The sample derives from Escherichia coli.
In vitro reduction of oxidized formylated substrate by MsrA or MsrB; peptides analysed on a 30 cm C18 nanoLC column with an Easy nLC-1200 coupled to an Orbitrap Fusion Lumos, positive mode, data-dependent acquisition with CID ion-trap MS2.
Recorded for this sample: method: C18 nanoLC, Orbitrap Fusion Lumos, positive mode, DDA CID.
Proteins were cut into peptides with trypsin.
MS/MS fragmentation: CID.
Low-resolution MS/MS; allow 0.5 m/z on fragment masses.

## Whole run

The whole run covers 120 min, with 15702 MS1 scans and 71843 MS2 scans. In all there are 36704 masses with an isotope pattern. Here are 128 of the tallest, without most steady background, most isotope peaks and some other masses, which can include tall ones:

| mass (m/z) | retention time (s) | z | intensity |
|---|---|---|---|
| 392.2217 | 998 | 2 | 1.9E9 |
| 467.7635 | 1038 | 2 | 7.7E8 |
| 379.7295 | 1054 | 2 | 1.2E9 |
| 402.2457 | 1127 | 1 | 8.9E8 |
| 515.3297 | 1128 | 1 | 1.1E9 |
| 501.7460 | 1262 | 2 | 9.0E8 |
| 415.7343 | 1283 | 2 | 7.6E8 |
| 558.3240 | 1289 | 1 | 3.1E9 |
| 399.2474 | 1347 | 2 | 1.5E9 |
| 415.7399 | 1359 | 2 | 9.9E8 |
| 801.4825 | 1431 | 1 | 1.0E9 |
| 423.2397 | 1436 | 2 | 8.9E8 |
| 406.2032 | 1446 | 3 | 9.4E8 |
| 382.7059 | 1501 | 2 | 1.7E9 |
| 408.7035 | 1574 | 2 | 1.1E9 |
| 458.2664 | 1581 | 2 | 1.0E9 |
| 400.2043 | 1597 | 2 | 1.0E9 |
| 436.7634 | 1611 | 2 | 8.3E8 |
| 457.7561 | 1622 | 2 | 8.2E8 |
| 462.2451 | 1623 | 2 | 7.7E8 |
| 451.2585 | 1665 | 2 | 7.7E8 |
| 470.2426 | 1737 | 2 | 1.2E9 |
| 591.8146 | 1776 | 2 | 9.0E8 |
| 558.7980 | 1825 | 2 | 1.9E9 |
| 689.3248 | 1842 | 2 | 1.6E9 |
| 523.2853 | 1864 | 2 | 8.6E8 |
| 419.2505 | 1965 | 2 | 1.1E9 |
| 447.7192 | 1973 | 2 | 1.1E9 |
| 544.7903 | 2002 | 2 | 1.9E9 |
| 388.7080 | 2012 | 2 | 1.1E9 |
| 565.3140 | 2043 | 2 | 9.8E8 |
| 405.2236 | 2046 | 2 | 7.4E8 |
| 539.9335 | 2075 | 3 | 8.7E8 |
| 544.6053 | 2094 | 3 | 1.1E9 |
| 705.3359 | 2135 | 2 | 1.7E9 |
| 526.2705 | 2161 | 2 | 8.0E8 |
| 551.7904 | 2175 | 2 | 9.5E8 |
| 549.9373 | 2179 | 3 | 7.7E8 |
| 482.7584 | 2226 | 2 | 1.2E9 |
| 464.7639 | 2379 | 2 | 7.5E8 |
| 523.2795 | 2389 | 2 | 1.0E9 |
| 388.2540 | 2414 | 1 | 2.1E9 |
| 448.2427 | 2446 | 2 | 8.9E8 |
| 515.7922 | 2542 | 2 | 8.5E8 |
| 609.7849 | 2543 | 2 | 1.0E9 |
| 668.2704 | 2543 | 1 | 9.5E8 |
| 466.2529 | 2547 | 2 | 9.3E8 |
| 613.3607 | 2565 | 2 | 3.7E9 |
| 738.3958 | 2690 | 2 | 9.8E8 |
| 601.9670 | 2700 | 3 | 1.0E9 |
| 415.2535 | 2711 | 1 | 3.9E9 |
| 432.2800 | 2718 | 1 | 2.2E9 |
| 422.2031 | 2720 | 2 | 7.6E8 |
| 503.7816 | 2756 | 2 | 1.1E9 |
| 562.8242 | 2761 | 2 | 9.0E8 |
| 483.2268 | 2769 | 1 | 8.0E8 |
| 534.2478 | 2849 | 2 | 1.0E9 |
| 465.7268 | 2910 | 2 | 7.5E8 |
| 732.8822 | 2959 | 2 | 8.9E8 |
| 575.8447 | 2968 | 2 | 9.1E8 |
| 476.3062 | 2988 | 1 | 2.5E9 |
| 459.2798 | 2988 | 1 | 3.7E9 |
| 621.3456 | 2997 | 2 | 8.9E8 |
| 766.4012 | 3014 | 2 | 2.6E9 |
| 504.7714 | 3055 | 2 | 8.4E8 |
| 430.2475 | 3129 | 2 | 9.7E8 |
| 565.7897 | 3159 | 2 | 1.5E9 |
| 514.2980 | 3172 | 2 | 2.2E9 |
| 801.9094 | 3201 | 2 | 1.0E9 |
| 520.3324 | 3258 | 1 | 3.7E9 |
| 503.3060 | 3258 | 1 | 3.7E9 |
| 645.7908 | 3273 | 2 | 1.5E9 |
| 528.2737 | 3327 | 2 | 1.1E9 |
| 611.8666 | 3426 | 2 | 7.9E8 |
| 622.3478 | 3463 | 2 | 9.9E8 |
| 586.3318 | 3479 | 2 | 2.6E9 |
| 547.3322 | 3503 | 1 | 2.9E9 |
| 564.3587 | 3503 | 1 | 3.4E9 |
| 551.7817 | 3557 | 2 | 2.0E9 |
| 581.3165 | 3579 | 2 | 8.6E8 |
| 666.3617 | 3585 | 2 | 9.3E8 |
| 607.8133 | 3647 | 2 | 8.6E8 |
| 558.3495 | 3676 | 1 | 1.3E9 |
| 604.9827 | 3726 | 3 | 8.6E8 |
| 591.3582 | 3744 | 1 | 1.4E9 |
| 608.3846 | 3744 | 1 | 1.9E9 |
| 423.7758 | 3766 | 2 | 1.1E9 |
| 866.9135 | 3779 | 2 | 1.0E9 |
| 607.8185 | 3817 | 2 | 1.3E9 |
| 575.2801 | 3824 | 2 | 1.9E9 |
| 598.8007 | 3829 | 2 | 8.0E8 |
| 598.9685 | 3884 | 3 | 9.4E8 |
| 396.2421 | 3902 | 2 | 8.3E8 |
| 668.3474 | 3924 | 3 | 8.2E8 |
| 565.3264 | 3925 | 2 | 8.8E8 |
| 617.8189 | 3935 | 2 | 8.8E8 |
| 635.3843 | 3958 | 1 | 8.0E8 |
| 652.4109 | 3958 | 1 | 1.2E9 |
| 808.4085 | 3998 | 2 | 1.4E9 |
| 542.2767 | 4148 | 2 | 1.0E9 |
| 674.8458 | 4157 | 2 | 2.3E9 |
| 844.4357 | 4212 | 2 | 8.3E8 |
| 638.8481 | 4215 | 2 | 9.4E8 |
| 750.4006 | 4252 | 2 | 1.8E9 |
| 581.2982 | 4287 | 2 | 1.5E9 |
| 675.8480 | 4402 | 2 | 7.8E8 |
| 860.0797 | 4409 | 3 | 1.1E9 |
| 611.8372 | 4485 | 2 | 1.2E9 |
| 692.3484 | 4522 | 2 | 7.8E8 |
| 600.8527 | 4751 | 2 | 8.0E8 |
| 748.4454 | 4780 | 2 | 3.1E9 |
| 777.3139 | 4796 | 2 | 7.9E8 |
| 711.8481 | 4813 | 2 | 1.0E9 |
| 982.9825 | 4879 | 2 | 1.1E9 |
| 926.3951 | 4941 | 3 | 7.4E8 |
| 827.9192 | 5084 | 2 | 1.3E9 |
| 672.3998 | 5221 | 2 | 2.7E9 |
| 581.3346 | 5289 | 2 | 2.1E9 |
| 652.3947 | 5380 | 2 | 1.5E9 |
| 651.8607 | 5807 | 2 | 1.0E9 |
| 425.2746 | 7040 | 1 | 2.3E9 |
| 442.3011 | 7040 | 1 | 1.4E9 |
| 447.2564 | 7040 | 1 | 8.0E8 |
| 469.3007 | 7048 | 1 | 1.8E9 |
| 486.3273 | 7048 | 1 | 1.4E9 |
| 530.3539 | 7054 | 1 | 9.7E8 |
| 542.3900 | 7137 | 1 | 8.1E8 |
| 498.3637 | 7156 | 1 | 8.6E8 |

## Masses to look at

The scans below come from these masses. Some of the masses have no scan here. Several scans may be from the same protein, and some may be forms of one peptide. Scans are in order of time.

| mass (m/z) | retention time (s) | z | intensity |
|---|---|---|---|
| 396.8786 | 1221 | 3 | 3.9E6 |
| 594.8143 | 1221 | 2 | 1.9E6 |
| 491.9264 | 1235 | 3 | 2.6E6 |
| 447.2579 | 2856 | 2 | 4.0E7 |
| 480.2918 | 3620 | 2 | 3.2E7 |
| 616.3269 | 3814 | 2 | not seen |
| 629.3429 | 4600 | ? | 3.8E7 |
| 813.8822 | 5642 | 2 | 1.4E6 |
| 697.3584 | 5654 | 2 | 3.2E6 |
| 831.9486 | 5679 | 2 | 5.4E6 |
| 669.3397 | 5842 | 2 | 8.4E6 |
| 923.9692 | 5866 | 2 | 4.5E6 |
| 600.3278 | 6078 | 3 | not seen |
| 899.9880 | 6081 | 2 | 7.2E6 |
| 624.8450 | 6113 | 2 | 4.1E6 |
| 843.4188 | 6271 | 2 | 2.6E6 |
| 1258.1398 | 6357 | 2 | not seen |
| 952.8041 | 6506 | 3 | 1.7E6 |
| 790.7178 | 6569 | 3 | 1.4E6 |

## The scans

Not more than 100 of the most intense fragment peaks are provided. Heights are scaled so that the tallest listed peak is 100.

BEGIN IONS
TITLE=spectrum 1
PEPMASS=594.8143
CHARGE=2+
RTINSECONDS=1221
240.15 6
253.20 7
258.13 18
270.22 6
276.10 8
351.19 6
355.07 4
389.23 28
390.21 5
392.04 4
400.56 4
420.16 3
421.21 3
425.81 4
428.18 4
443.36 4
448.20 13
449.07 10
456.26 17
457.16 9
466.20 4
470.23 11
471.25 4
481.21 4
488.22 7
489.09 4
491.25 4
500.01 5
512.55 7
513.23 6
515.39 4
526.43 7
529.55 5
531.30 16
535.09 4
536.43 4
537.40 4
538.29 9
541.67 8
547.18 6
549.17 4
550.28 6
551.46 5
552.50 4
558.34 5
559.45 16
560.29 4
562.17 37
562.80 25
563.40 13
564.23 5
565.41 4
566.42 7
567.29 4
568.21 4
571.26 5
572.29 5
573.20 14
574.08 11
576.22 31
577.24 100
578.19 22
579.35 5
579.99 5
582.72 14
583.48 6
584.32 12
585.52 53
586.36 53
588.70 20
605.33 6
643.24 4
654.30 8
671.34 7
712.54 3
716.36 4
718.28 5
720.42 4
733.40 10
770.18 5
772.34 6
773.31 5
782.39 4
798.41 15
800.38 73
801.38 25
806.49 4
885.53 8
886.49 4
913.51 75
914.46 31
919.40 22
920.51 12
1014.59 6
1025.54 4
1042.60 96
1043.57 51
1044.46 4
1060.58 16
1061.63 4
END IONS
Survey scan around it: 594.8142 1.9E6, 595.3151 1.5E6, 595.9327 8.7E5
Interpreted peaks: 276.10 [y_2 +EK], 389.23 [y_3 +L], 605.33 [y_5 +SE], 733.40 [y_6 +Q], 919.40 [y_8 +GE], 538.29 [y_9²⁺ +R], 270.22 [b_2 +IR], 456.26 [b_4 +GE], 584.32 [b_5 +Q], 671.34 [b_6 +S], 800.38 [b_7 +E], 913.51 [b_8 +L], 1042.60 [b_9 +E], 258.13 [y_2-H2O], 716.36 [y_6-NH3], 253.20 [b_2-NH3], 654.30 [b_6-NH3], 782.39 [b_7-H2O], 1025.54 [b_9-NH3], 585.52 [prec-H2O²⁺], 390.21 [y_3 M+1], 801.38 [b_7 M+1], 914.46 [b_8 M+1], 920.51 [y_8 M+1], 1043.57 [b_9 M+1]
Peptide call: IRGEQSELEK
Est. probability: 99%

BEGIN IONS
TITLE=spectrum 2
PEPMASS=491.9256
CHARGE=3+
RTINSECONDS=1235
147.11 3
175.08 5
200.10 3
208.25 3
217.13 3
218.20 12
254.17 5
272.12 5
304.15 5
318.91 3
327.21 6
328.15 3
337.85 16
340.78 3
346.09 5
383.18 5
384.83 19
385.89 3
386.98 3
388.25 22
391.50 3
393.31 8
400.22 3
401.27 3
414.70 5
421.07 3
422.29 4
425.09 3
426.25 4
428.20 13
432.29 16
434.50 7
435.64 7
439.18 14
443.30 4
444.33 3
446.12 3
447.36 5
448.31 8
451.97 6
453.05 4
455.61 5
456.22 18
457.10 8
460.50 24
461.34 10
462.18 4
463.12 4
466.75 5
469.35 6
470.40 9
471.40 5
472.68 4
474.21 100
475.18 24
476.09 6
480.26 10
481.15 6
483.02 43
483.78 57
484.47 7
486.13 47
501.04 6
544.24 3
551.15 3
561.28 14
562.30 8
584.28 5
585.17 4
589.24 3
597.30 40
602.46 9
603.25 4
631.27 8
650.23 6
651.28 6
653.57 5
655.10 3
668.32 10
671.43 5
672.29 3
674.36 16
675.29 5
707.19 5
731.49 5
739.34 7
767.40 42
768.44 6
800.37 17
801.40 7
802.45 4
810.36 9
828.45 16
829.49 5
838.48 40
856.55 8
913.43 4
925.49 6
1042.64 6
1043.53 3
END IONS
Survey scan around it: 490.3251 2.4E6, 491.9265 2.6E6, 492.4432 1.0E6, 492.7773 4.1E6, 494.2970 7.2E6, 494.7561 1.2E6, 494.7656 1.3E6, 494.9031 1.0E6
Against scan 1, this peptide measures about 285.14 Da heavier. Recurring here: scan 1's b_4, b_5, b_6, b_7 and b_8. Shifted by that mass: that scan's y_2 to 561.28 (y_4 here), y_3 to 674.36 (y_5 here).
Interpreted peaks: 175.08 [y_1 +R], 304.15 [y_2 +E], 432.29 [y_3 +K], 561.28 [y_4 +E], 674.36 [y_5 +L], 337.85 [y_5²⁺], 327.21 [b_3 +IRG], 456.22 [b_4 +E], 584.28 [b_5 +Q], 671.43 [b_6 +S], 800.37 [b_7 +E], 913.43 [b_8 +L], 439.18 [b_4-NH3], 428.20 [a_4 or b_11-H2O³⁺], 486.13 [prec-H2O³⁺], 675.29 [y_5 M+1], 801.40 [b_7 M+1]
Peptide call: IRGEQSELEKER
Est. probability: 99%

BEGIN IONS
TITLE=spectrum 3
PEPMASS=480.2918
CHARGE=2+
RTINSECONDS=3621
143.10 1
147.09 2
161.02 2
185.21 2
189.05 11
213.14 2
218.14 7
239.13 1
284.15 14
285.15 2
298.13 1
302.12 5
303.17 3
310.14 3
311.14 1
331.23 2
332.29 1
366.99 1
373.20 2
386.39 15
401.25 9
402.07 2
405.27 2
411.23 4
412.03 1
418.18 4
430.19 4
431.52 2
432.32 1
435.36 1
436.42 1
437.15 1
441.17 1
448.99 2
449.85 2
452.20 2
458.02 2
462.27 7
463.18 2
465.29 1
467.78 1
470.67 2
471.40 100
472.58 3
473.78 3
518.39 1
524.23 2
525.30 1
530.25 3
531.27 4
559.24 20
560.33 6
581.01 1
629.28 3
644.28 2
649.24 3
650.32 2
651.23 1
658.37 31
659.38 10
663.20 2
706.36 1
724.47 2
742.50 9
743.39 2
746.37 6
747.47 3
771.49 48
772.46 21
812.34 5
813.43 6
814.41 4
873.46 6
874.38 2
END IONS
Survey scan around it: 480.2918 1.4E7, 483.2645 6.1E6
Interpreted peaks: 147.09 [y_1 +K], 218.14 [y_2 +A], 430.19 [y_4 +VL], 559.24 [y_5 +E], 658.37 [y_6 +V], 771.49 [y_7 +L], 386.39 [y_7²⁺], 189.05 [b_2 +ST], 302.12 [b_3 +L], 401.25 [b_4 +V], 530.25 [b_5 +E], 629.28 [b_6 +V], 742.50 [b_7 +L], 813.43 [b_8 +A], 284.15 [b_3-H2O], 724.47 [b_7-H2O], 161.02 [a_2], 373.20 [a_4], 471.40 [prec-H2O²⁺], 402.07 [b_4 M+1], 560.33 [y_5 M+1], 659.38 [y_6 M+1], 743.39 [b_7 M+1], 772.46 [y_7 M+1], 814.41 [b_8 M+1]
Peptide call: STLVEVLAK
Est. probability: 99%

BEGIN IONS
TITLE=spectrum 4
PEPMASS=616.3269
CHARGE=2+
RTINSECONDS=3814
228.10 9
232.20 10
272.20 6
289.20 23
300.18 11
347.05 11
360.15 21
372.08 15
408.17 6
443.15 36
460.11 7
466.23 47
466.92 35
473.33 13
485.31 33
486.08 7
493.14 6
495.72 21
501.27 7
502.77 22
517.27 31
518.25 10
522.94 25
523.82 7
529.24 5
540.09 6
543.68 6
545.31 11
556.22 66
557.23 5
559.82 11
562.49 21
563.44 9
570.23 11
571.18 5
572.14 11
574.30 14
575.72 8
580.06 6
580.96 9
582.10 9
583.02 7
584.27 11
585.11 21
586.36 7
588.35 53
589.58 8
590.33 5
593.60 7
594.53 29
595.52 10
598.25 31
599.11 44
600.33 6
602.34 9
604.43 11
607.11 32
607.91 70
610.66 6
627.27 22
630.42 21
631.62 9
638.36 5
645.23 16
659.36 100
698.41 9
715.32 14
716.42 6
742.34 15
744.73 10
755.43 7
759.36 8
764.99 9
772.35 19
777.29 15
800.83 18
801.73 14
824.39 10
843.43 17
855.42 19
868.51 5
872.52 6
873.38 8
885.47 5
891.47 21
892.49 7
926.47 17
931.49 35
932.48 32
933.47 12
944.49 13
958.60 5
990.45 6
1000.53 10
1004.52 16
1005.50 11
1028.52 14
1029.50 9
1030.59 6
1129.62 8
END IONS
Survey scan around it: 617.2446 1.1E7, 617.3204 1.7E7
Interpreted peaks: 232.20 [y_2 +GR], 347.05 [y_3 +D], 460.11 [y_4 +L], 517.27 [y_5 +G], 630.42 [y_6 +I], 777.29 [y_7 +M[Oxidation]], 891.47 [y_8 +N], 1004.52 [y_9 +L], 502.77 [y_9²⁺], 559.82 [y_10²⁺ +N], 228.10 [b_2 +IN], 602.34 [b_5 +LNM[Oxidation]], 715.32 [b_6 +I], 772.35 [b_7 +G], 885.47 [b_8 +L], 1000.53 [b_9 +D], 759.36 [y_7-H2O], 873.38 [y_8-H2O], 584.27 [b_5-H2O], 698.41 [b_6-NH3], 755.43 [b_7-NH3], 868.51 [b_8-NH3], 607.11 [prec-H2O²⁺], 518.25 [y_5 M+1], 631.62 [y_6 M+1], 716.42 [b_6 M+1], 892.49 [y_8 M+1], 1005.50 [y_9 M+1]
Peptide call: INLNM[Oxidation]IGLDGR
Est. probability: 99%

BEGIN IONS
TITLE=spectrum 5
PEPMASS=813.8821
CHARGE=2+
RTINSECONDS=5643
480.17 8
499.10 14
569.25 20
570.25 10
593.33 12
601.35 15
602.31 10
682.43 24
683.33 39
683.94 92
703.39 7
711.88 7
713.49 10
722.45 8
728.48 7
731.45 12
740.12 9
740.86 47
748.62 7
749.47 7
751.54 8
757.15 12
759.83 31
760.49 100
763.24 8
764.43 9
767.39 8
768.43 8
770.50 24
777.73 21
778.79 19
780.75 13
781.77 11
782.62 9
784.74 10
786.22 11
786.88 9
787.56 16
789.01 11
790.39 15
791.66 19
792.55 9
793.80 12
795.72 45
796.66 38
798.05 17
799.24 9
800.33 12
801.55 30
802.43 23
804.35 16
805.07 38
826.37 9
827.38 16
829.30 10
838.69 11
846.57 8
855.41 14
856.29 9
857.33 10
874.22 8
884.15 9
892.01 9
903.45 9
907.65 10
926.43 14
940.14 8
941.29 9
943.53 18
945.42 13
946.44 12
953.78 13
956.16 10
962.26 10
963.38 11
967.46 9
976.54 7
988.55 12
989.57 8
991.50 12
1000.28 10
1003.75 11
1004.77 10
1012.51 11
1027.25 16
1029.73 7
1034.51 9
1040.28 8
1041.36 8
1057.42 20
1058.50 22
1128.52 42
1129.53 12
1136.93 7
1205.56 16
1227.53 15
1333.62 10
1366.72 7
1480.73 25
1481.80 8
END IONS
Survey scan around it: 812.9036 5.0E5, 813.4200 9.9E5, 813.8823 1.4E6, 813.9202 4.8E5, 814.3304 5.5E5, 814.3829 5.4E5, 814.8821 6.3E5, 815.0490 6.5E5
Interpreted peaks: 569.25 [y_4], 682.43 [y_5 +L], 829.30 [y_6 +F], 943.53 [y_7 +N], 1057.42 [y_8 +N], 1128.52 [y_9 +A], 1227.53 [y_10 +V], 945.42 [b_10], 1058.50 [b_11 +L], 1205.56 [b_12 +M[Oxidation]], 1333.62 [b_13 +Q], 1480.73 [b_14 +F], 926.43 [y_7-NH3], 805.07 [prec-H2O²⁺], 1129.53 [y_9 M+1], 1481.80 [b_14 M+1]
Peptide call: VDGGAVANNFLM[Oxidation]QFQ
Est. probability: 99%

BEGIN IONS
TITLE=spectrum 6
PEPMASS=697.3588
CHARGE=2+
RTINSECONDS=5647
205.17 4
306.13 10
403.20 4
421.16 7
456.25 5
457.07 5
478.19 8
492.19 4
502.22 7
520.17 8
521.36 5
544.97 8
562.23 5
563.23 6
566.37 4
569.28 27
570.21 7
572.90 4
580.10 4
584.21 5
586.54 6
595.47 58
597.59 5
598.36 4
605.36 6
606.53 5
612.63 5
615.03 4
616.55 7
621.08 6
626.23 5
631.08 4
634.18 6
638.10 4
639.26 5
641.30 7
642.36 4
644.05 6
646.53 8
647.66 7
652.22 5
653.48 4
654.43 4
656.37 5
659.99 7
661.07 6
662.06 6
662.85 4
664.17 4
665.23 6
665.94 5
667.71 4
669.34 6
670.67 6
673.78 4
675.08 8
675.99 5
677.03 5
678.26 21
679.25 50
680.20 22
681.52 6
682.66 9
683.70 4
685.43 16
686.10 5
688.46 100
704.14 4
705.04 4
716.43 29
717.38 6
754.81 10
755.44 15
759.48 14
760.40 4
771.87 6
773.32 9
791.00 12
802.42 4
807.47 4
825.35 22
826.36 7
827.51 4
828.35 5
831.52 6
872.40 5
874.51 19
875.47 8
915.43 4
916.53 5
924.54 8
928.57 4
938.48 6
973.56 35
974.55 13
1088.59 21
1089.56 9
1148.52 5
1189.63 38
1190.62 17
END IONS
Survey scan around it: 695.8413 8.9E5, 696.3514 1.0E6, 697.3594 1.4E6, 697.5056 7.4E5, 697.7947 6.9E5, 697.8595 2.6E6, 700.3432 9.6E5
Interpreted peaks: 205.17 [y_1 +W], 306.13 [y_2 +T], 421.16 [y_3 +D], 520.17 [y_4 +V], 678.26 [y_6 +GT], 825.35 [y_7 +F], 938.48 [y_8 +L], 456.25 [b_4], 569.28 [b_5 +L], 716.43 [b_6 +F], 773.32 [b_7 +G], 874.51 [b_8 +T], 973.56 [b_9 +V], 1088.59 [b_10 +D], 544.97 [b_10²⁺], 1189.63 [b_11 +T], 595.47 [b_11²⁺], 403.20 [y_3-H2O], 502.22 [y_4-H2O], 755.44 [b_7-H2O], 688.46 [prec-H2O²⁺], 570.21 [b_5 M+1], 717.38 [b_6 M+1], 826.36 [y_7 M+1], 875.47 [b_8 M+1], 974.55 [b_9 M+1], 1089.56 [b_10 M+1], 1190.62 [b_11 M+1]
Peptide call: RGELLFGTVDTW
Est. probability: 99%

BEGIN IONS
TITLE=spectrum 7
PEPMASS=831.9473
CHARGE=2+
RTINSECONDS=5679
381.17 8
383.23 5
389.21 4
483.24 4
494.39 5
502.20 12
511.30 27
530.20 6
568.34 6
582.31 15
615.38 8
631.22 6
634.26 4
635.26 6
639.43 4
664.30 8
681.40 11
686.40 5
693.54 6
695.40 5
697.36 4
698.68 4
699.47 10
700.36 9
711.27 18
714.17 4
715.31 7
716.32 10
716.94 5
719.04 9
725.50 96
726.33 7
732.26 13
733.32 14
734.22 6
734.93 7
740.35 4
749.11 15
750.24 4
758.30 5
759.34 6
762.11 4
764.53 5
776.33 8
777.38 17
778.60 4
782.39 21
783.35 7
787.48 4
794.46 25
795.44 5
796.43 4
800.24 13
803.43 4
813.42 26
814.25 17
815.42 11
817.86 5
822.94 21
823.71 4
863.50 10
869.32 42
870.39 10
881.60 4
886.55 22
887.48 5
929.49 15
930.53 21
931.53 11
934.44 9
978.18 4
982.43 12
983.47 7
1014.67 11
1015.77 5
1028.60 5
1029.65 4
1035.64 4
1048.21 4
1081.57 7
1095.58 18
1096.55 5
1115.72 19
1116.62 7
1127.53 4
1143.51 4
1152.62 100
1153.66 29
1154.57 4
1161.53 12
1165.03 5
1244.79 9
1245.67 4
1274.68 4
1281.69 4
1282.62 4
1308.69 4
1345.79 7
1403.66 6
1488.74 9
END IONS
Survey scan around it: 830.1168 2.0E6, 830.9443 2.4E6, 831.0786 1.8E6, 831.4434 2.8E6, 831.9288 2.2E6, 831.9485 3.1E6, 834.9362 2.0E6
Interpreted peaks: 389.21 [y_3 +ELK], 502.20 [y_4 +L], 615.38 [y_5 +I], 686.40 [y_6 +A], 886.55 [y_8 +AE], 1014.67 [y_9 +Q], 1115.72 [y_10 +T], 1244.79 [y_11 +E], 1345.79 [y_12 +T], 777.38 [b_7], 1161.53 [b_11], 1274.68 [b_12 +L], 1403.66 [b_13 +E], 530.20 [b_5-H2O], 631.22 [b_6-H2O], 759.34 [b_7-H2O], 1143.51 [b_11-H2O], 822.94 [prec-H2O²⁺], 887.48 [y_8 M+1], 1015.77 [y_9 M+1], 1116.62 [y_10 M+1], 1245.67 [y_11 M+1]
Peptide call: FGLTETQAEAILELK
Est. probability: 99%

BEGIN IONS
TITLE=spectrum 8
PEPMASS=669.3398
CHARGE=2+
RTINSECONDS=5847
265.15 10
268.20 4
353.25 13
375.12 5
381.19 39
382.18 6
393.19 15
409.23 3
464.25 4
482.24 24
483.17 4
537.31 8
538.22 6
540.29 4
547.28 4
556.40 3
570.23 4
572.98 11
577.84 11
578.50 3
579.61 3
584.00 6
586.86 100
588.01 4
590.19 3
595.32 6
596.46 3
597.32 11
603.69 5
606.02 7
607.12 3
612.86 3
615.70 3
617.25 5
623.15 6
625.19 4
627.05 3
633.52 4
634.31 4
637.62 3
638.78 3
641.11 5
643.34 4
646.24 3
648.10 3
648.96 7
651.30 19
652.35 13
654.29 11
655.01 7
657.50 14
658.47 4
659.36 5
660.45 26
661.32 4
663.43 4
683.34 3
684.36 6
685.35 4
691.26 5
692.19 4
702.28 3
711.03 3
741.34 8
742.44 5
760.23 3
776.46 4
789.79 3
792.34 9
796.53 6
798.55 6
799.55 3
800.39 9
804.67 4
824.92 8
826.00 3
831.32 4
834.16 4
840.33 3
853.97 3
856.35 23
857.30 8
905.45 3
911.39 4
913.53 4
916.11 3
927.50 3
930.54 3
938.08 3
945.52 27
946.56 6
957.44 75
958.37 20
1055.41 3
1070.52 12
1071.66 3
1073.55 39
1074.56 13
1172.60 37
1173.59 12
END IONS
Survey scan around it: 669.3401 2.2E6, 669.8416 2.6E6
Interpreted peaks: 265.15 [y_2 +VF], 393.19 [y_3 +Q], 540.29 [y_4 +F], 654.29 [y_6 +GG], 856.35 [y_8 +DS], 957.44 [y_9 +T], 1070.52 [y_10 +L], 268.20 [b_3 +GPI], 381.19 [b_4 +L], 482.24 [b_5 +T], 684.36 [b_7 +DS], 945.52 [b_10 +GGF], 1073.55 [b_11 +Q], 1172.60 [b_12 +V], 464.25 [b_5-H2O], 927.50 [b_10-H2O], 353.25 [a_4], 597.32 [y_5 or b_6], 660.45 [prec-H2O²⁺], 382.18 [b_4 M+1], 483.17 [b_5 M+1], 857.30 [y_8 M+1], 946.56 [b_10 M+1], 958.37 [y_9 M+1], 1071.66 [y_10 M+1], 1074.56 [b_11 M+1], 1173.59 [b_12 M+1]
Peptide call: GPILTDSGGFQVF
Est. probability: 99%

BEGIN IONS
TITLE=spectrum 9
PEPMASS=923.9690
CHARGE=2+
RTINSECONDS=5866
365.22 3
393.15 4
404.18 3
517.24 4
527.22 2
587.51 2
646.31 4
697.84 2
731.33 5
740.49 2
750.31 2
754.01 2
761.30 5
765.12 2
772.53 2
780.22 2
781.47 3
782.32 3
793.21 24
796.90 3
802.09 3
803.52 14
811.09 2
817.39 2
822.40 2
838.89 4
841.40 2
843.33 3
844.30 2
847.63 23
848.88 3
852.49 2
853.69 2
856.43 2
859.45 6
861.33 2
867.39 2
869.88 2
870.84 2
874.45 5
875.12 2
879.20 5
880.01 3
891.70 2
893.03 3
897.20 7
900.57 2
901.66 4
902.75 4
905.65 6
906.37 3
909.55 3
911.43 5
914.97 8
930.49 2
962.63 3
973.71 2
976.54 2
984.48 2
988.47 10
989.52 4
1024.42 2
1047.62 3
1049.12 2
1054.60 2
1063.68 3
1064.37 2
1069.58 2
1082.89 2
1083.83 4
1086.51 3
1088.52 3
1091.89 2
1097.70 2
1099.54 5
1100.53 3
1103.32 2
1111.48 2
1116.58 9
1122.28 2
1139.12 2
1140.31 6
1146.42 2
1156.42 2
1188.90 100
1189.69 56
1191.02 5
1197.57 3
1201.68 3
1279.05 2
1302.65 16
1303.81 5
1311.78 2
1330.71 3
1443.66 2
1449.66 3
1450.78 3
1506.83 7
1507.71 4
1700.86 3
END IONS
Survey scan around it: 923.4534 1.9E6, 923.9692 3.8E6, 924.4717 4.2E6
Interpreted peaks: 404.18 [y_3 +QEK], 646.31 [y_5 +EL], 761.30 [y_6 +D], 874.45 [y_7 +L], 988.47 [y_8 +N], 1116.58 [y_9 +Q], 1302.65 [y_10 +W], 1449.66 [y_11 +F], 1506.83 [y_12 +G], 803.52 [y_13²⁺ +V], 838.89 [y_14²⁺ +A], 731.33 [b_7], 859.45 [b_8 +Q], 1086.51 [b_10 +NL], 1201.68 [b_11 +D], 1330.71 [b_12 +E], 1700.86 [b_15 +LQE], 1099.54 [y_9-NH3], 841.40 [b_8-H2O], 1069.58 [b_10-NH3], 914.97 [prec-H2O²⁺], 989.52 [y_8 M+1], 1100.53 [y_9-NH3 M+1], 1303.81 [y_10 M+1], 1450.78 [y_11 M+1], 1507.71 [y_12 M+1]
Peptide call: GLAVGFWQNLDELQEK
Est. probability: 99%

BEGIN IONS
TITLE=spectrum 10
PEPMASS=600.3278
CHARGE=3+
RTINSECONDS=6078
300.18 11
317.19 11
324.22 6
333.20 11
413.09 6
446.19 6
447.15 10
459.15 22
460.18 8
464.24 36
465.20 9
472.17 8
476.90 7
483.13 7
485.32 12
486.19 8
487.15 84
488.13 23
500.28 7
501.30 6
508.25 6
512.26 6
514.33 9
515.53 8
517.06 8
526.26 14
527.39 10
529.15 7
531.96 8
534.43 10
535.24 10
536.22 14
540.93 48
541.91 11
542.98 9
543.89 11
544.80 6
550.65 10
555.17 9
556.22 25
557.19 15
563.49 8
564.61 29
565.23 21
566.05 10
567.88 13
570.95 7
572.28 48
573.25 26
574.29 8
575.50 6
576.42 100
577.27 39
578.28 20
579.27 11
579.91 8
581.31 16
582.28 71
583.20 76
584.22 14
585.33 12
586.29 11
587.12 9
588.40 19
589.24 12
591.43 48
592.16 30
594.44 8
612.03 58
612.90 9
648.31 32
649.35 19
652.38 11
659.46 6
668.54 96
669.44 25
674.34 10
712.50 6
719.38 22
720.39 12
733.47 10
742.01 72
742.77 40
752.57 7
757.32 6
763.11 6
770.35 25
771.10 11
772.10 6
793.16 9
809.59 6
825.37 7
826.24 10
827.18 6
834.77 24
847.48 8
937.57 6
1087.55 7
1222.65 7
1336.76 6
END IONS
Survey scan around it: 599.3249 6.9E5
Interpreted peaks: 317.19 [y_3 +GQL], 464.24 [y_4 +F], 648.31 [y_6 +AL], 719.38 [y_7 +A], 847.48 [y_8 +Q], 324.22 [b_3 +IPI], 581.31 [b_6 +SGI], 652.38 [b_7 +A], 476.90 [b_10²⁺ +GDQ], 540.93 [b_11²⁺ +Q], 576.42 [b_12²⁺ +A], 1222.65 [b_13 +A], 612.03 [b_13²⁺], 668.54 [b_14²⁺ +L], 742.01 [b_15²⁺ +F], 770.35 [b_16²⁺ +G], 300.18 [y_3-NH3], 446.19 [y_4-H2O], 447.15 [y_4-NH3], 659.46 [b_14-H2O²⁺], 825.37 [b_17-H2O²⁺], 594.44 [prec-H2O³⁺], 465.20 [y_4 M+1], 720.39 [y_7 M+1]
Peptide call: IPISGIAGDQQAALFGQL
Est. probability: 90%

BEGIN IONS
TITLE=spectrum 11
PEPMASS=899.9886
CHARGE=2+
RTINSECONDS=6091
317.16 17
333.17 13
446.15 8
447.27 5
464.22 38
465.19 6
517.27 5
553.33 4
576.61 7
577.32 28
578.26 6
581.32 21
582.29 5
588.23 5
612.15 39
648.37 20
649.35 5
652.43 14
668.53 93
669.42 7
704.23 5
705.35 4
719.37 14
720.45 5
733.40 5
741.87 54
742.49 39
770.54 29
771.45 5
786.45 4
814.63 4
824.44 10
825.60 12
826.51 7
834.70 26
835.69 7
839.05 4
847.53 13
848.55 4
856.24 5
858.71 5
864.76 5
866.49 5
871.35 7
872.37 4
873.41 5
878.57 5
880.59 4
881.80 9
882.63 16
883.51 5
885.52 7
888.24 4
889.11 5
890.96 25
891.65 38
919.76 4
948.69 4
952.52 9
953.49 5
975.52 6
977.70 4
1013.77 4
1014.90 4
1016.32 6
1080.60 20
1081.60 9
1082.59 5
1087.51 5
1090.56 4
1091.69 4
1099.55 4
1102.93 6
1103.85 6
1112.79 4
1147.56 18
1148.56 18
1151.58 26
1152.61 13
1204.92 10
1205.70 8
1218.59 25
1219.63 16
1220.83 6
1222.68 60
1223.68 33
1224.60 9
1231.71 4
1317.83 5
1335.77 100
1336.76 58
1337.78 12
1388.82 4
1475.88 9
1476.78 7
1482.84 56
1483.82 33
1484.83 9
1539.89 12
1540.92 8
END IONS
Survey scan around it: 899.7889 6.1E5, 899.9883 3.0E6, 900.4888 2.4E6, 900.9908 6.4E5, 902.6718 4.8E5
The same neutral mass as scan 10, in a different charge state and at about the same time. Shared peaks include scan 10's b_6, b_7, b_13, y_3, y_4, y_6, y_7 and y_8.
Interpreted peaks: 317.16 [y_3 +GQL], 464.22 [y_4 +F], 577.32 [y_5 +L], 648.37 [y_6 +A], 719.37 [y_7 +A], 847.53 [y_8 +Q], 975.52 [y_9 +Q], 1090.56 [y_10 +D], 1147.56 [y_11 +G], 1218.59 [y_12 +A], 1388.82 [y_14 +GI], 1475.88 [y_15 +S], 581.32 [b_6], 652.43 [b_7 +A], 824.44 [b_9 +GD], 952.52 [b_10 +Q], 1080.60 [b_11 +Q], 1151.58 [b_12 +A], 1222.68 [b_13 +A], 1335.77 [b_14 +L], 1482.84 [b_15 +F], 1539.89 [b_16 +G], 446.15 [y_4-H2O], 553.33 [a_6], 890.96 [prec-H2O²⁺], 465.19 [y_4 M+1], 578.26 [y_5 M+1], 582.29 [b_6 M+1], 649.35 [y_6 M+1], 720.45 [y_7 M+1], 848.55 [y_8 M+1], 953.49 [b_10 M+1], 1081.60 [b_11 M+1], 1152.61 [b_12 M+1], 1219.63 [y_12 M+1], 1223.68 [b_13 M+1], 1336.76 [b_14 M+1], 1476.78 [y_15 M+1], 1483.82 [b_15 M+1], 1540.92 [b_16 M+1]
Peptide call: IPISGIAGDQQAALFGQL
Est. probability: 99%

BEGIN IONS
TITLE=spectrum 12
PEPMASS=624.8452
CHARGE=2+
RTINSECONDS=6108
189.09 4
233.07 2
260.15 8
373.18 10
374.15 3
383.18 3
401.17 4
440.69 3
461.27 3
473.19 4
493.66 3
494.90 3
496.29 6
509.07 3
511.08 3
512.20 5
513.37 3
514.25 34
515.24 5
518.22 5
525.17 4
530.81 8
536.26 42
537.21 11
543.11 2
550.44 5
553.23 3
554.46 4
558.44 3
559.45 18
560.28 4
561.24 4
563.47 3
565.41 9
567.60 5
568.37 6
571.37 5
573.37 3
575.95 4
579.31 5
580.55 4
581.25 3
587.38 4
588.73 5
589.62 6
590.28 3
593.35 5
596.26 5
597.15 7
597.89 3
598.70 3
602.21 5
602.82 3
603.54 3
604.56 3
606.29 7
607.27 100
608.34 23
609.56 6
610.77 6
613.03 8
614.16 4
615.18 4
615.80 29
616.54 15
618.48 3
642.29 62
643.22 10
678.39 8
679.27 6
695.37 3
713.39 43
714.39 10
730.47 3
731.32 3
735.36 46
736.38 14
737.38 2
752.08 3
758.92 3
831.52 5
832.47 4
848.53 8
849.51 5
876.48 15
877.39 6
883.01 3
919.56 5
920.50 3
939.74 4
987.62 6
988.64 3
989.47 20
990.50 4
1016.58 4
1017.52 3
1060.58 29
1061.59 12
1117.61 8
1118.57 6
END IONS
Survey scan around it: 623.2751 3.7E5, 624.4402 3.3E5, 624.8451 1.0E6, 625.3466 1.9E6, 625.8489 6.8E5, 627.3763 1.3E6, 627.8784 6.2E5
Interpreted peaks: 189.09 [y_2 +GL], 260.15 [y_3 +A], 373.18 [y_4 +L], 536.26 [y_5 +Y], 607.27 [y_6 +A], 678.39 [y_7 +A], 735.36 [y_8 +G], 848.53 [y_9 +L], 919.56 [y_10 +A], 401.17 [b_4], 514.25 [b_5 +L], 571.37 [b_6 +G], 642.29 [b_7 +A], 713.39 [b_8 +A], 876.48 [b_9 +Y], 989.47 [b_10 +L], 1060.58 [b_11 +A], 1117.61 [b_12 +G], 518.22 [y_5-H2O], 383.18 [b_4-H2O], 496.29 [b_5-H2O], 553.23 [b_6-H2O], 695.37 [b_8-H2O], 615.80 [prec-H2O²⁺], 374.15 [y_4 M+1], 515.24 [b_5 M+1], 537.21 [y_5 M+1], 608.34 [y_6 M+1], 643.22 [b_7 M+1], 714.39 [b_8 M+1], 736.38 [y_8 M+1], 849.51 [y_9 M+1], 877.39 [b_9 M+1], 920.50 [y_10 M+1], 990.50 [b_10 M+1], 1061.59 [b_11 M+1], 1118.57 [b_12 M+1]
Peptide call: EVTALGAAYLAGL
Est. probability: 99%

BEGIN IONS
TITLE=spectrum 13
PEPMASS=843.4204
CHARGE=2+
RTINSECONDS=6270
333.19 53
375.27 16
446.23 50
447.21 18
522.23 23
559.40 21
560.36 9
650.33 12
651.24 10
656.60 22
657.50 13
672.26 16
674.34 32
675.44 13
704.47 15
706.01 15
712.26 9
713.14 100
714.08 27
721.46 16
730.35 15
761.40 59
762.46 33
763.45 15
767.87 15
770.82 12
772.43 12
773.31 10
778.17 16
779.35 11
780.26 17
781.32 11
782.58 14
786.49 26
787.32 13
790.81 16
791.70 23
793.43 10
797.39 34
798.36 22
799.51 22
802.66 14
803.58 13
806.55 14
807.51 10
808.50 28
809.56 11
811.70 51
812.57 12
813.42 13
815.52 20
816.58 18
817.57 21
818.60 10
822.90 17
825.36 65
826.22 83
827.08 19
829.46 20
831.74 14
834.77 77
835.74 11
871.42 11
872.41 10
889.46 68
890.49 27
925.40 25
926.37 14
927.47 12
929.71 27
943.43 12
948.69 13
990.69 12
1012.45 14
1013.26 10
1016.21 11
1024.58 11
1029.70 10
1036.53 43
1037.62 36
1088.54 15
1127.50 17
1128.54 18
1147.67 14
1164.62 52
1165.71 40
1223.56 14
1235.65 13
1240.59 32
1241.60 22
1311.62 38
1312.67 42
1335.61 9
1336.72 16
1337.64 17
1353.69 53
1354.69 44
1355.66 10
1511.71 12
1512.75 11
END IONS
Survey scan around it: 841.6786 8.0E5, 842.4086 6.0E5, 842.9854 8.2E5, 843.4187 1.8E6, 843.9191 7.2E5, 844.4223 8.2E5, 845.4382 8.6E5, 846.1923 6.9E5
Interpreted peaks: 333.19 [y_3 +GTR], 446.23 [y_4 +L], 559.40 [y_5 +I], 674.34 [y_6 +D], 761.40 [y_7 +S], 889.46 [y_8 +Q], 1036.53 [y_9 +F], 1164.62 [y_10 +Q], 1311.62 [y_11 +M[Oxidation]], 713.14 [y_12²⁺ +L], 786.49 [y_13²⁺ +F], 375.27 [b_3 +NFL], 522.23 [b_4 +M[Oxidation]], 650.33 [b_5 +Q], 797.39 [b_6 +F], 925.40 [b_7 +Q], 1012.45 [b_8 +S], 1127.50 [b_9 +D], 1240.59 [b_10 +I], 1353.69 [b_11 +L], 1511.71 [b_13 +GT], 871.42 [y_8-H2O], 780.26 [b_6-NH3], 1223.56 [b_10-NH3], 1335.61 [b_11-H2O], 834.77 [prec-H2O²⁺], 447.21 [y_4 M+1], 560.36 [y_5 M+1], 675.44 [y_6 M+1], 762.46 [y_7 M+1], 781.32 [b_6-NH3 M+1], 798.36 [b_6 M+1], 890.49 [y_8 M+1], 926.37 [b_7 M+1], 1013.26 [b_8 M+1], 1037.62 [y_9 M+1], 1165.71 [y_10 M+1], 1241.60 [b_10 M+1], 1354.69 [b_11 M+1], 1512.75 [b_13 M+1]
Peptide call: NFLM[Oxidation]QFQSDILGTR
Est. probability: 99%

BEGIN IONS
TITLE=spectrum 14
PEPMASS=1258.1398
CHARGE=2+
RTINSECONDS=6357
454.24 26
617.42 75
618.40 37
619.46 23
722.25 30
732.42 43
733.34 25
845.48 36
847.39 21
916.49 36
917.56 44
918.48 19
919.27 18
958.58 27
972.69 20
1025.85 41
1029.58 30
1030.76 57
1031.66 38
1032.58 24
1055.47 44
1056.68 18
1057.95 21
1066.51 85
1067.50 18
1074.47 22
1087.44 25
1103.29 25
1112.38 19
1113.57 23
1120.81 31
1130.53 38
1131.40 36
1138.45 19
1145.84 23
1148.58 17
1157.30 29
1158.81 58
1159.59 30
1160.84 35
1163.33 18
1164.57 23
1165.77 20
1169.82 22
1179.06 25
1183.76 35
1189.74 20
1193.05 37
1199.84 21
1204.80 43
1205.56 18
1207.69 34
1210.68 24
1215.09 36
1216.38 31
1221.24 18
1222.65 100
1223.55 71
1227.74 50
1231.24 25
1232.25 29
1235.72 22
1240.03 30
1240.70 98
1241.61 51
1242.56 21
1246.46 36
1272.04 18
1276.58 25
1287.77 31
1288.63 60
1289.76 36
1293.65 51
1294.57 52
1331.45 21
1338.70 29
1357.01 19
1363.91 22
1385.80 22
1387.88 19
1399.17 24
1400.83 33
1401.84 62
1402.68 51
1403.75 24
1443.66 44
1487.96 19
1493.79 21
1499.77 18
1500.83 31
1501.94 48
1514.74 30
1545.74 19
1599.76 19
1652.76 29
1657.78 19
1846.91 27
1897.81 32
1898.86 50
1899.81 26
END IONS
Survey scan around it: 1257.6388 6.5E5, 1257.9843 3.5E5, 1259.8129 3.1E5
Interpreted peaks: 1145.84 [y_10], 1216.38 [y_11 +A], 1331.45 [y_12 +D], 958.58 [y_18²⁺], 1183.76 [b_10], 1898.86 [b_17], 1899.81 [b_17 M+1]
Peptide call: QQWRDAVGELDALIESSGIDRR isolated at M+1
Est. probability: 60%
Alternatives: something else [40%]

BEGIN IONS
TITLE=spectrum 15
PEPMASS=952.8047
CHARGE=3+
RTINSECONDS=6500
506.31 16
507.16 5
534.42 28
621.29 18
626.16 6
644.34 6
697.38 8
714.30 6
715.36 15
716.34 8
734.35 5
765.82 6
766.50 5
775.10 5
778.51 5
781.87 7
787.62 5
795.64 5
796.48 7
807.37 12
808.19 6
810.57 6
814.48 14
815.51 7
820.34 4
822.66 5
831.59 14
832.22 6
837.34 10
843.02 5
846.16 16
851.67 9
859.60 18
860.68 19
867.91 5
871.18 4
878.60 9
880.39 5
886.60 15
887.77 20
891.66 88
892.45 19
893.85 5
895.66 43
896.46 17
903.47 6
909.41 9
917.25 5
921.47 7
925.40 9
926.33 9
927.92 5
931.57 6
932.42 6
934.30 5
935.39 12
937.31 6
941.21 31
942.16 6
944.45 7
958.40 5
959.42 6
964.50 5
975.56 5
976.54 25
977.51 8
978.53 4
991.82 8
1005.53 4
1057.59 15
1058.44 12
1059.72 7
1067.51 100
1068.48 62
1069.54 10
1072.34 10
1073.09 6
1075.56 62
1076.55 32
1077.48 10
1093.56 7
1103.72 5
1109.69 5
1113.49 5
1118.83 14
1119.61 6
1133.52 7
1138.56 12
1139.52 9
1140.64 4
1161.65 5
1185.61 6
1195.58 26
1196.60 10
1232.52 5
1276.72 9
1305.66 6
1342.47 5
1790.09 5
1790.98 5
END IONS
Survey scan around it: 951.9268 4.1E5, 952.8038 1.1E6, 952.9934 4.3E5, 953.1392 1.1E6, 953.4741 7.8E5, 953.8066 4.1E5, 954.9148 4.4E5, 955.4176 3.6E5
Interpreted peaks: 506.31 [y_4], 621.29 [y_5 +D], 807.37 [y_6 +W], 1067.51 [y_8 +PY], 534.42 [y_8²⁺], 1138.56 [y_9 +A], 1195.58 [y_10 +G], 843.02 [y_15²⁺], 891.66 [y_16²⁺ +P], 941.21 [y_17²⁺ +V], 1072.34 [y_19²⁺ +YV], 714.30 [b_7], 976.54 [b_9 +YV], 1075.56 [b_10 +V], 775.10 [b_15²⁺], 831.59 [b_16²⁺ +L], 895.66 [b_18²⁺ +GA], 1118.83 [b_21²⁺ +PYW], 697.38 [b_7-NH3], 959.42 [b_9-NH3], 1057.59 [b_10-H2O], 886.60 [b_18-H2O²⁺], 507.16 [y_4 M+1], 808.19 [y_6 M+1], 977.51 [b_9 M+1], 1058.44 [b_10-H2O M+1], 1068.48 [y_8 M+1], 1076.55 [b_10 M+1], 1139.52 [y_9 M+1], 1196.60 [y_10 M+1]
Peptide call: VQNTN[Deamidated]GVYVVPAFTGLGAPYWDPYAR
Est. probability: 70%
Alternatives: VQN[Deamidated]TNGVYVVPAFTGLGAPYWDPYAR [15%]; something else [15%]

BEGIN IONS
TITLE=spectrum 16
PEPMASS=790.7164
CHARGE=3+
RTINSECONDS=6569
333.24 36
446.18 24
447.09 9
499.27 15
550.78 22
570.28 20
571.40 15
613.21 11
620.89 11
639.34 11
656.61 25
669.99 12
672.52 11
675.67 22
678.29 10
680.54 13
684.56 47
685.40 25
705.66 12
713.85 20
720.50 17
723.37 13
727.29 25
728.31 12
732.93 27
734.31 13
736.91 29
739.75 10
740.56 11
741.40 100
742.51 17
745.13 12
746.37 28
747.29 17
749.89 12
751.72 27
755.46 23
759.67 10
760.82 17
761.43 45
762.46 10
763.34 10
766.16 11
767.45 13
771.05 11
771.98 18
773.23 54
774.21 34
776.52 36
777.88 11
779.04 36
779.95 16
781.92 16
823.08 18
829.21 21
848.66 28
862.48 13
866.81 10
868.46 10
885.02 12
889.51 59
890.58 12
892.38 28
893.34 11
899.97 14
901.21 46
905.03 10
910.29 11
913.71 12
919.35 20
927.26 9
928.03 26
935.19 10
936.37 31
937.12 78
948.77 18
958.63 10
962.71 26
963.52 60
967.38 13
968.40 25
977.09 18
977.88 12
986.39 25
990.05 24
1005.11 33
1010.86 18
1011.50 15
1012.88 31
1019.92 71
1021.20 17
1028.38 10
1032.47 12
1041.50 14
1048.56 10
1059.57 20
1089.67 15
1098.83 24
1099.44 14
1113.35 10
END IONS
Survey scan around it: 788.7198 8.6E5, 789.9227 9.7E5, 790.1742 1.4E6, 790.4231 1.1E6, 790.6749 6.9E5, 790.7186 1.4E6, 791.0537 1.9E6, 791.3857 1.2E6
Interpreted peaks: 333.24 [y_3 +GTR], 446.18 [y_4 +L], 761.43 [y_7 +SDI], 889.51 [y_8 +Q], 656.61 [y_11²⁺ +M[Oxidation]QF], 901.21 [y_15²⁺], 936.37 [y_16²⁺ +A], 499.27 [b_6], 570.28 [b_7 +A], 1059.57 [b_11], 741.40 [b_14²⁺ +M[Oxidation]QF], 1019.92 [b_19²⁺], 1098.83 [b_21²⁺ +GT], 447.09 [y_4 M+1], 762.46 [y_7 M+1], 890.58 [y_8 M+1]
Peptide call: VDGGAVAN[Deamidated]NFLM[Oxidation]QFQSDILGTR
Est. probability: 45%
Alternatives: VDGGAVANN[Deamidated]FLM[Oxidation]QFQSDILGTR [20%]; VDGGAVANNFLM[Oxidation]Q[Deamidated]FQSDILGTR [5%]; something else [30%]

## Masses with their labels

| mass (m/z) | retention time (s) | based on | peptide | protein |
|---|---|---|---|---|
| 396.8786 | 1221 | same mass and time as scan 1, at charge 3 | IRGEQSELEK | parC |
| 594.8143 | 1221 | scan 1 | IRGEQSELEK | parC |
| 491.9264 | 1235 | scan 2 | IRGEQSELEKER | parC |
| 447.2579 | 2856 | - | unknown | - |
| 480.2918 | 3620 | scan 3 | STLVEVLAK | glpK |
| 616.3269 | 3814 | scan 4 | INLNM[Oxidation]IGLDGR | parC |
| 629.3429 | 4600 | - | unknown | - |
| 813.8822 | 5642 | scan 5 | VDGGAVANNFLM[Oxidation]QFQ | glpK |
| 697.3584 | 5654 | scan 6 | RGELLFGTVDTW | glpK |
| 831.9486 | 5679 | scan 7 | FGLTETQAEAILELK | parC |
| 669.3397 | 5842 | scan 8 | GPILTDSGGFQVF | tgt |
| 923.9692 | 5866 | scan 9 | GLAVGFWQNLDELQEK | glpK |
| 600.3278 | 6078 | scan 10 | IPISGIAGDQQAALFGQL | glpK |
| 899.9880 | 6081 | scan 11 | IPISGIAGDQQAALFGQL | glpK |
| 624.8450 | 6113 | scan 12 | EVTALGAAYLAGL | glpK |
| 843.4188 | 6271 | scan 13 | NFLM[Oxidation]QFQSDILGTR | glpK |
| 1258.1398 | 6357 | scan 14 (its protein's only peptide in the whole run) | QQWRDAVGELDALIESSGIDRR isolated at M+1 (uncertain) | recB, if the peptide is right (rests on one peptide) |
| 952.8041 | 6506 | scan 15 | VQNTN[Deamidated]GVYVVPAFTGLGAPYWDPYAR (site uncertain) | glpK |
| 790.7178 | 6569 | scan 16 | VDGGAVAN[Deamidated]NFLM[Oxidation]QFQSDILGTR (only a guess) | glpK, if the peptide is right |

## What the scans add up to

- Scans 1, 2, 4 and 7: 4 peptides of DNA topoisomerase 4 subunit A (parC, P0AFI3). These scans cover residues 327-337, 407-421 and 433-444 of its 752 residues.
- Scans 3, 5, 6, 9, 10, 11, 12, 13 and 15: 8 peptides of Glycerol kinase (glpK, P0A6F4). These scans cover residues 59-67, 158-169, 238-255, 337-362, 409-430 and 438-464 of its 502 residues. Scan 16 may belong here too.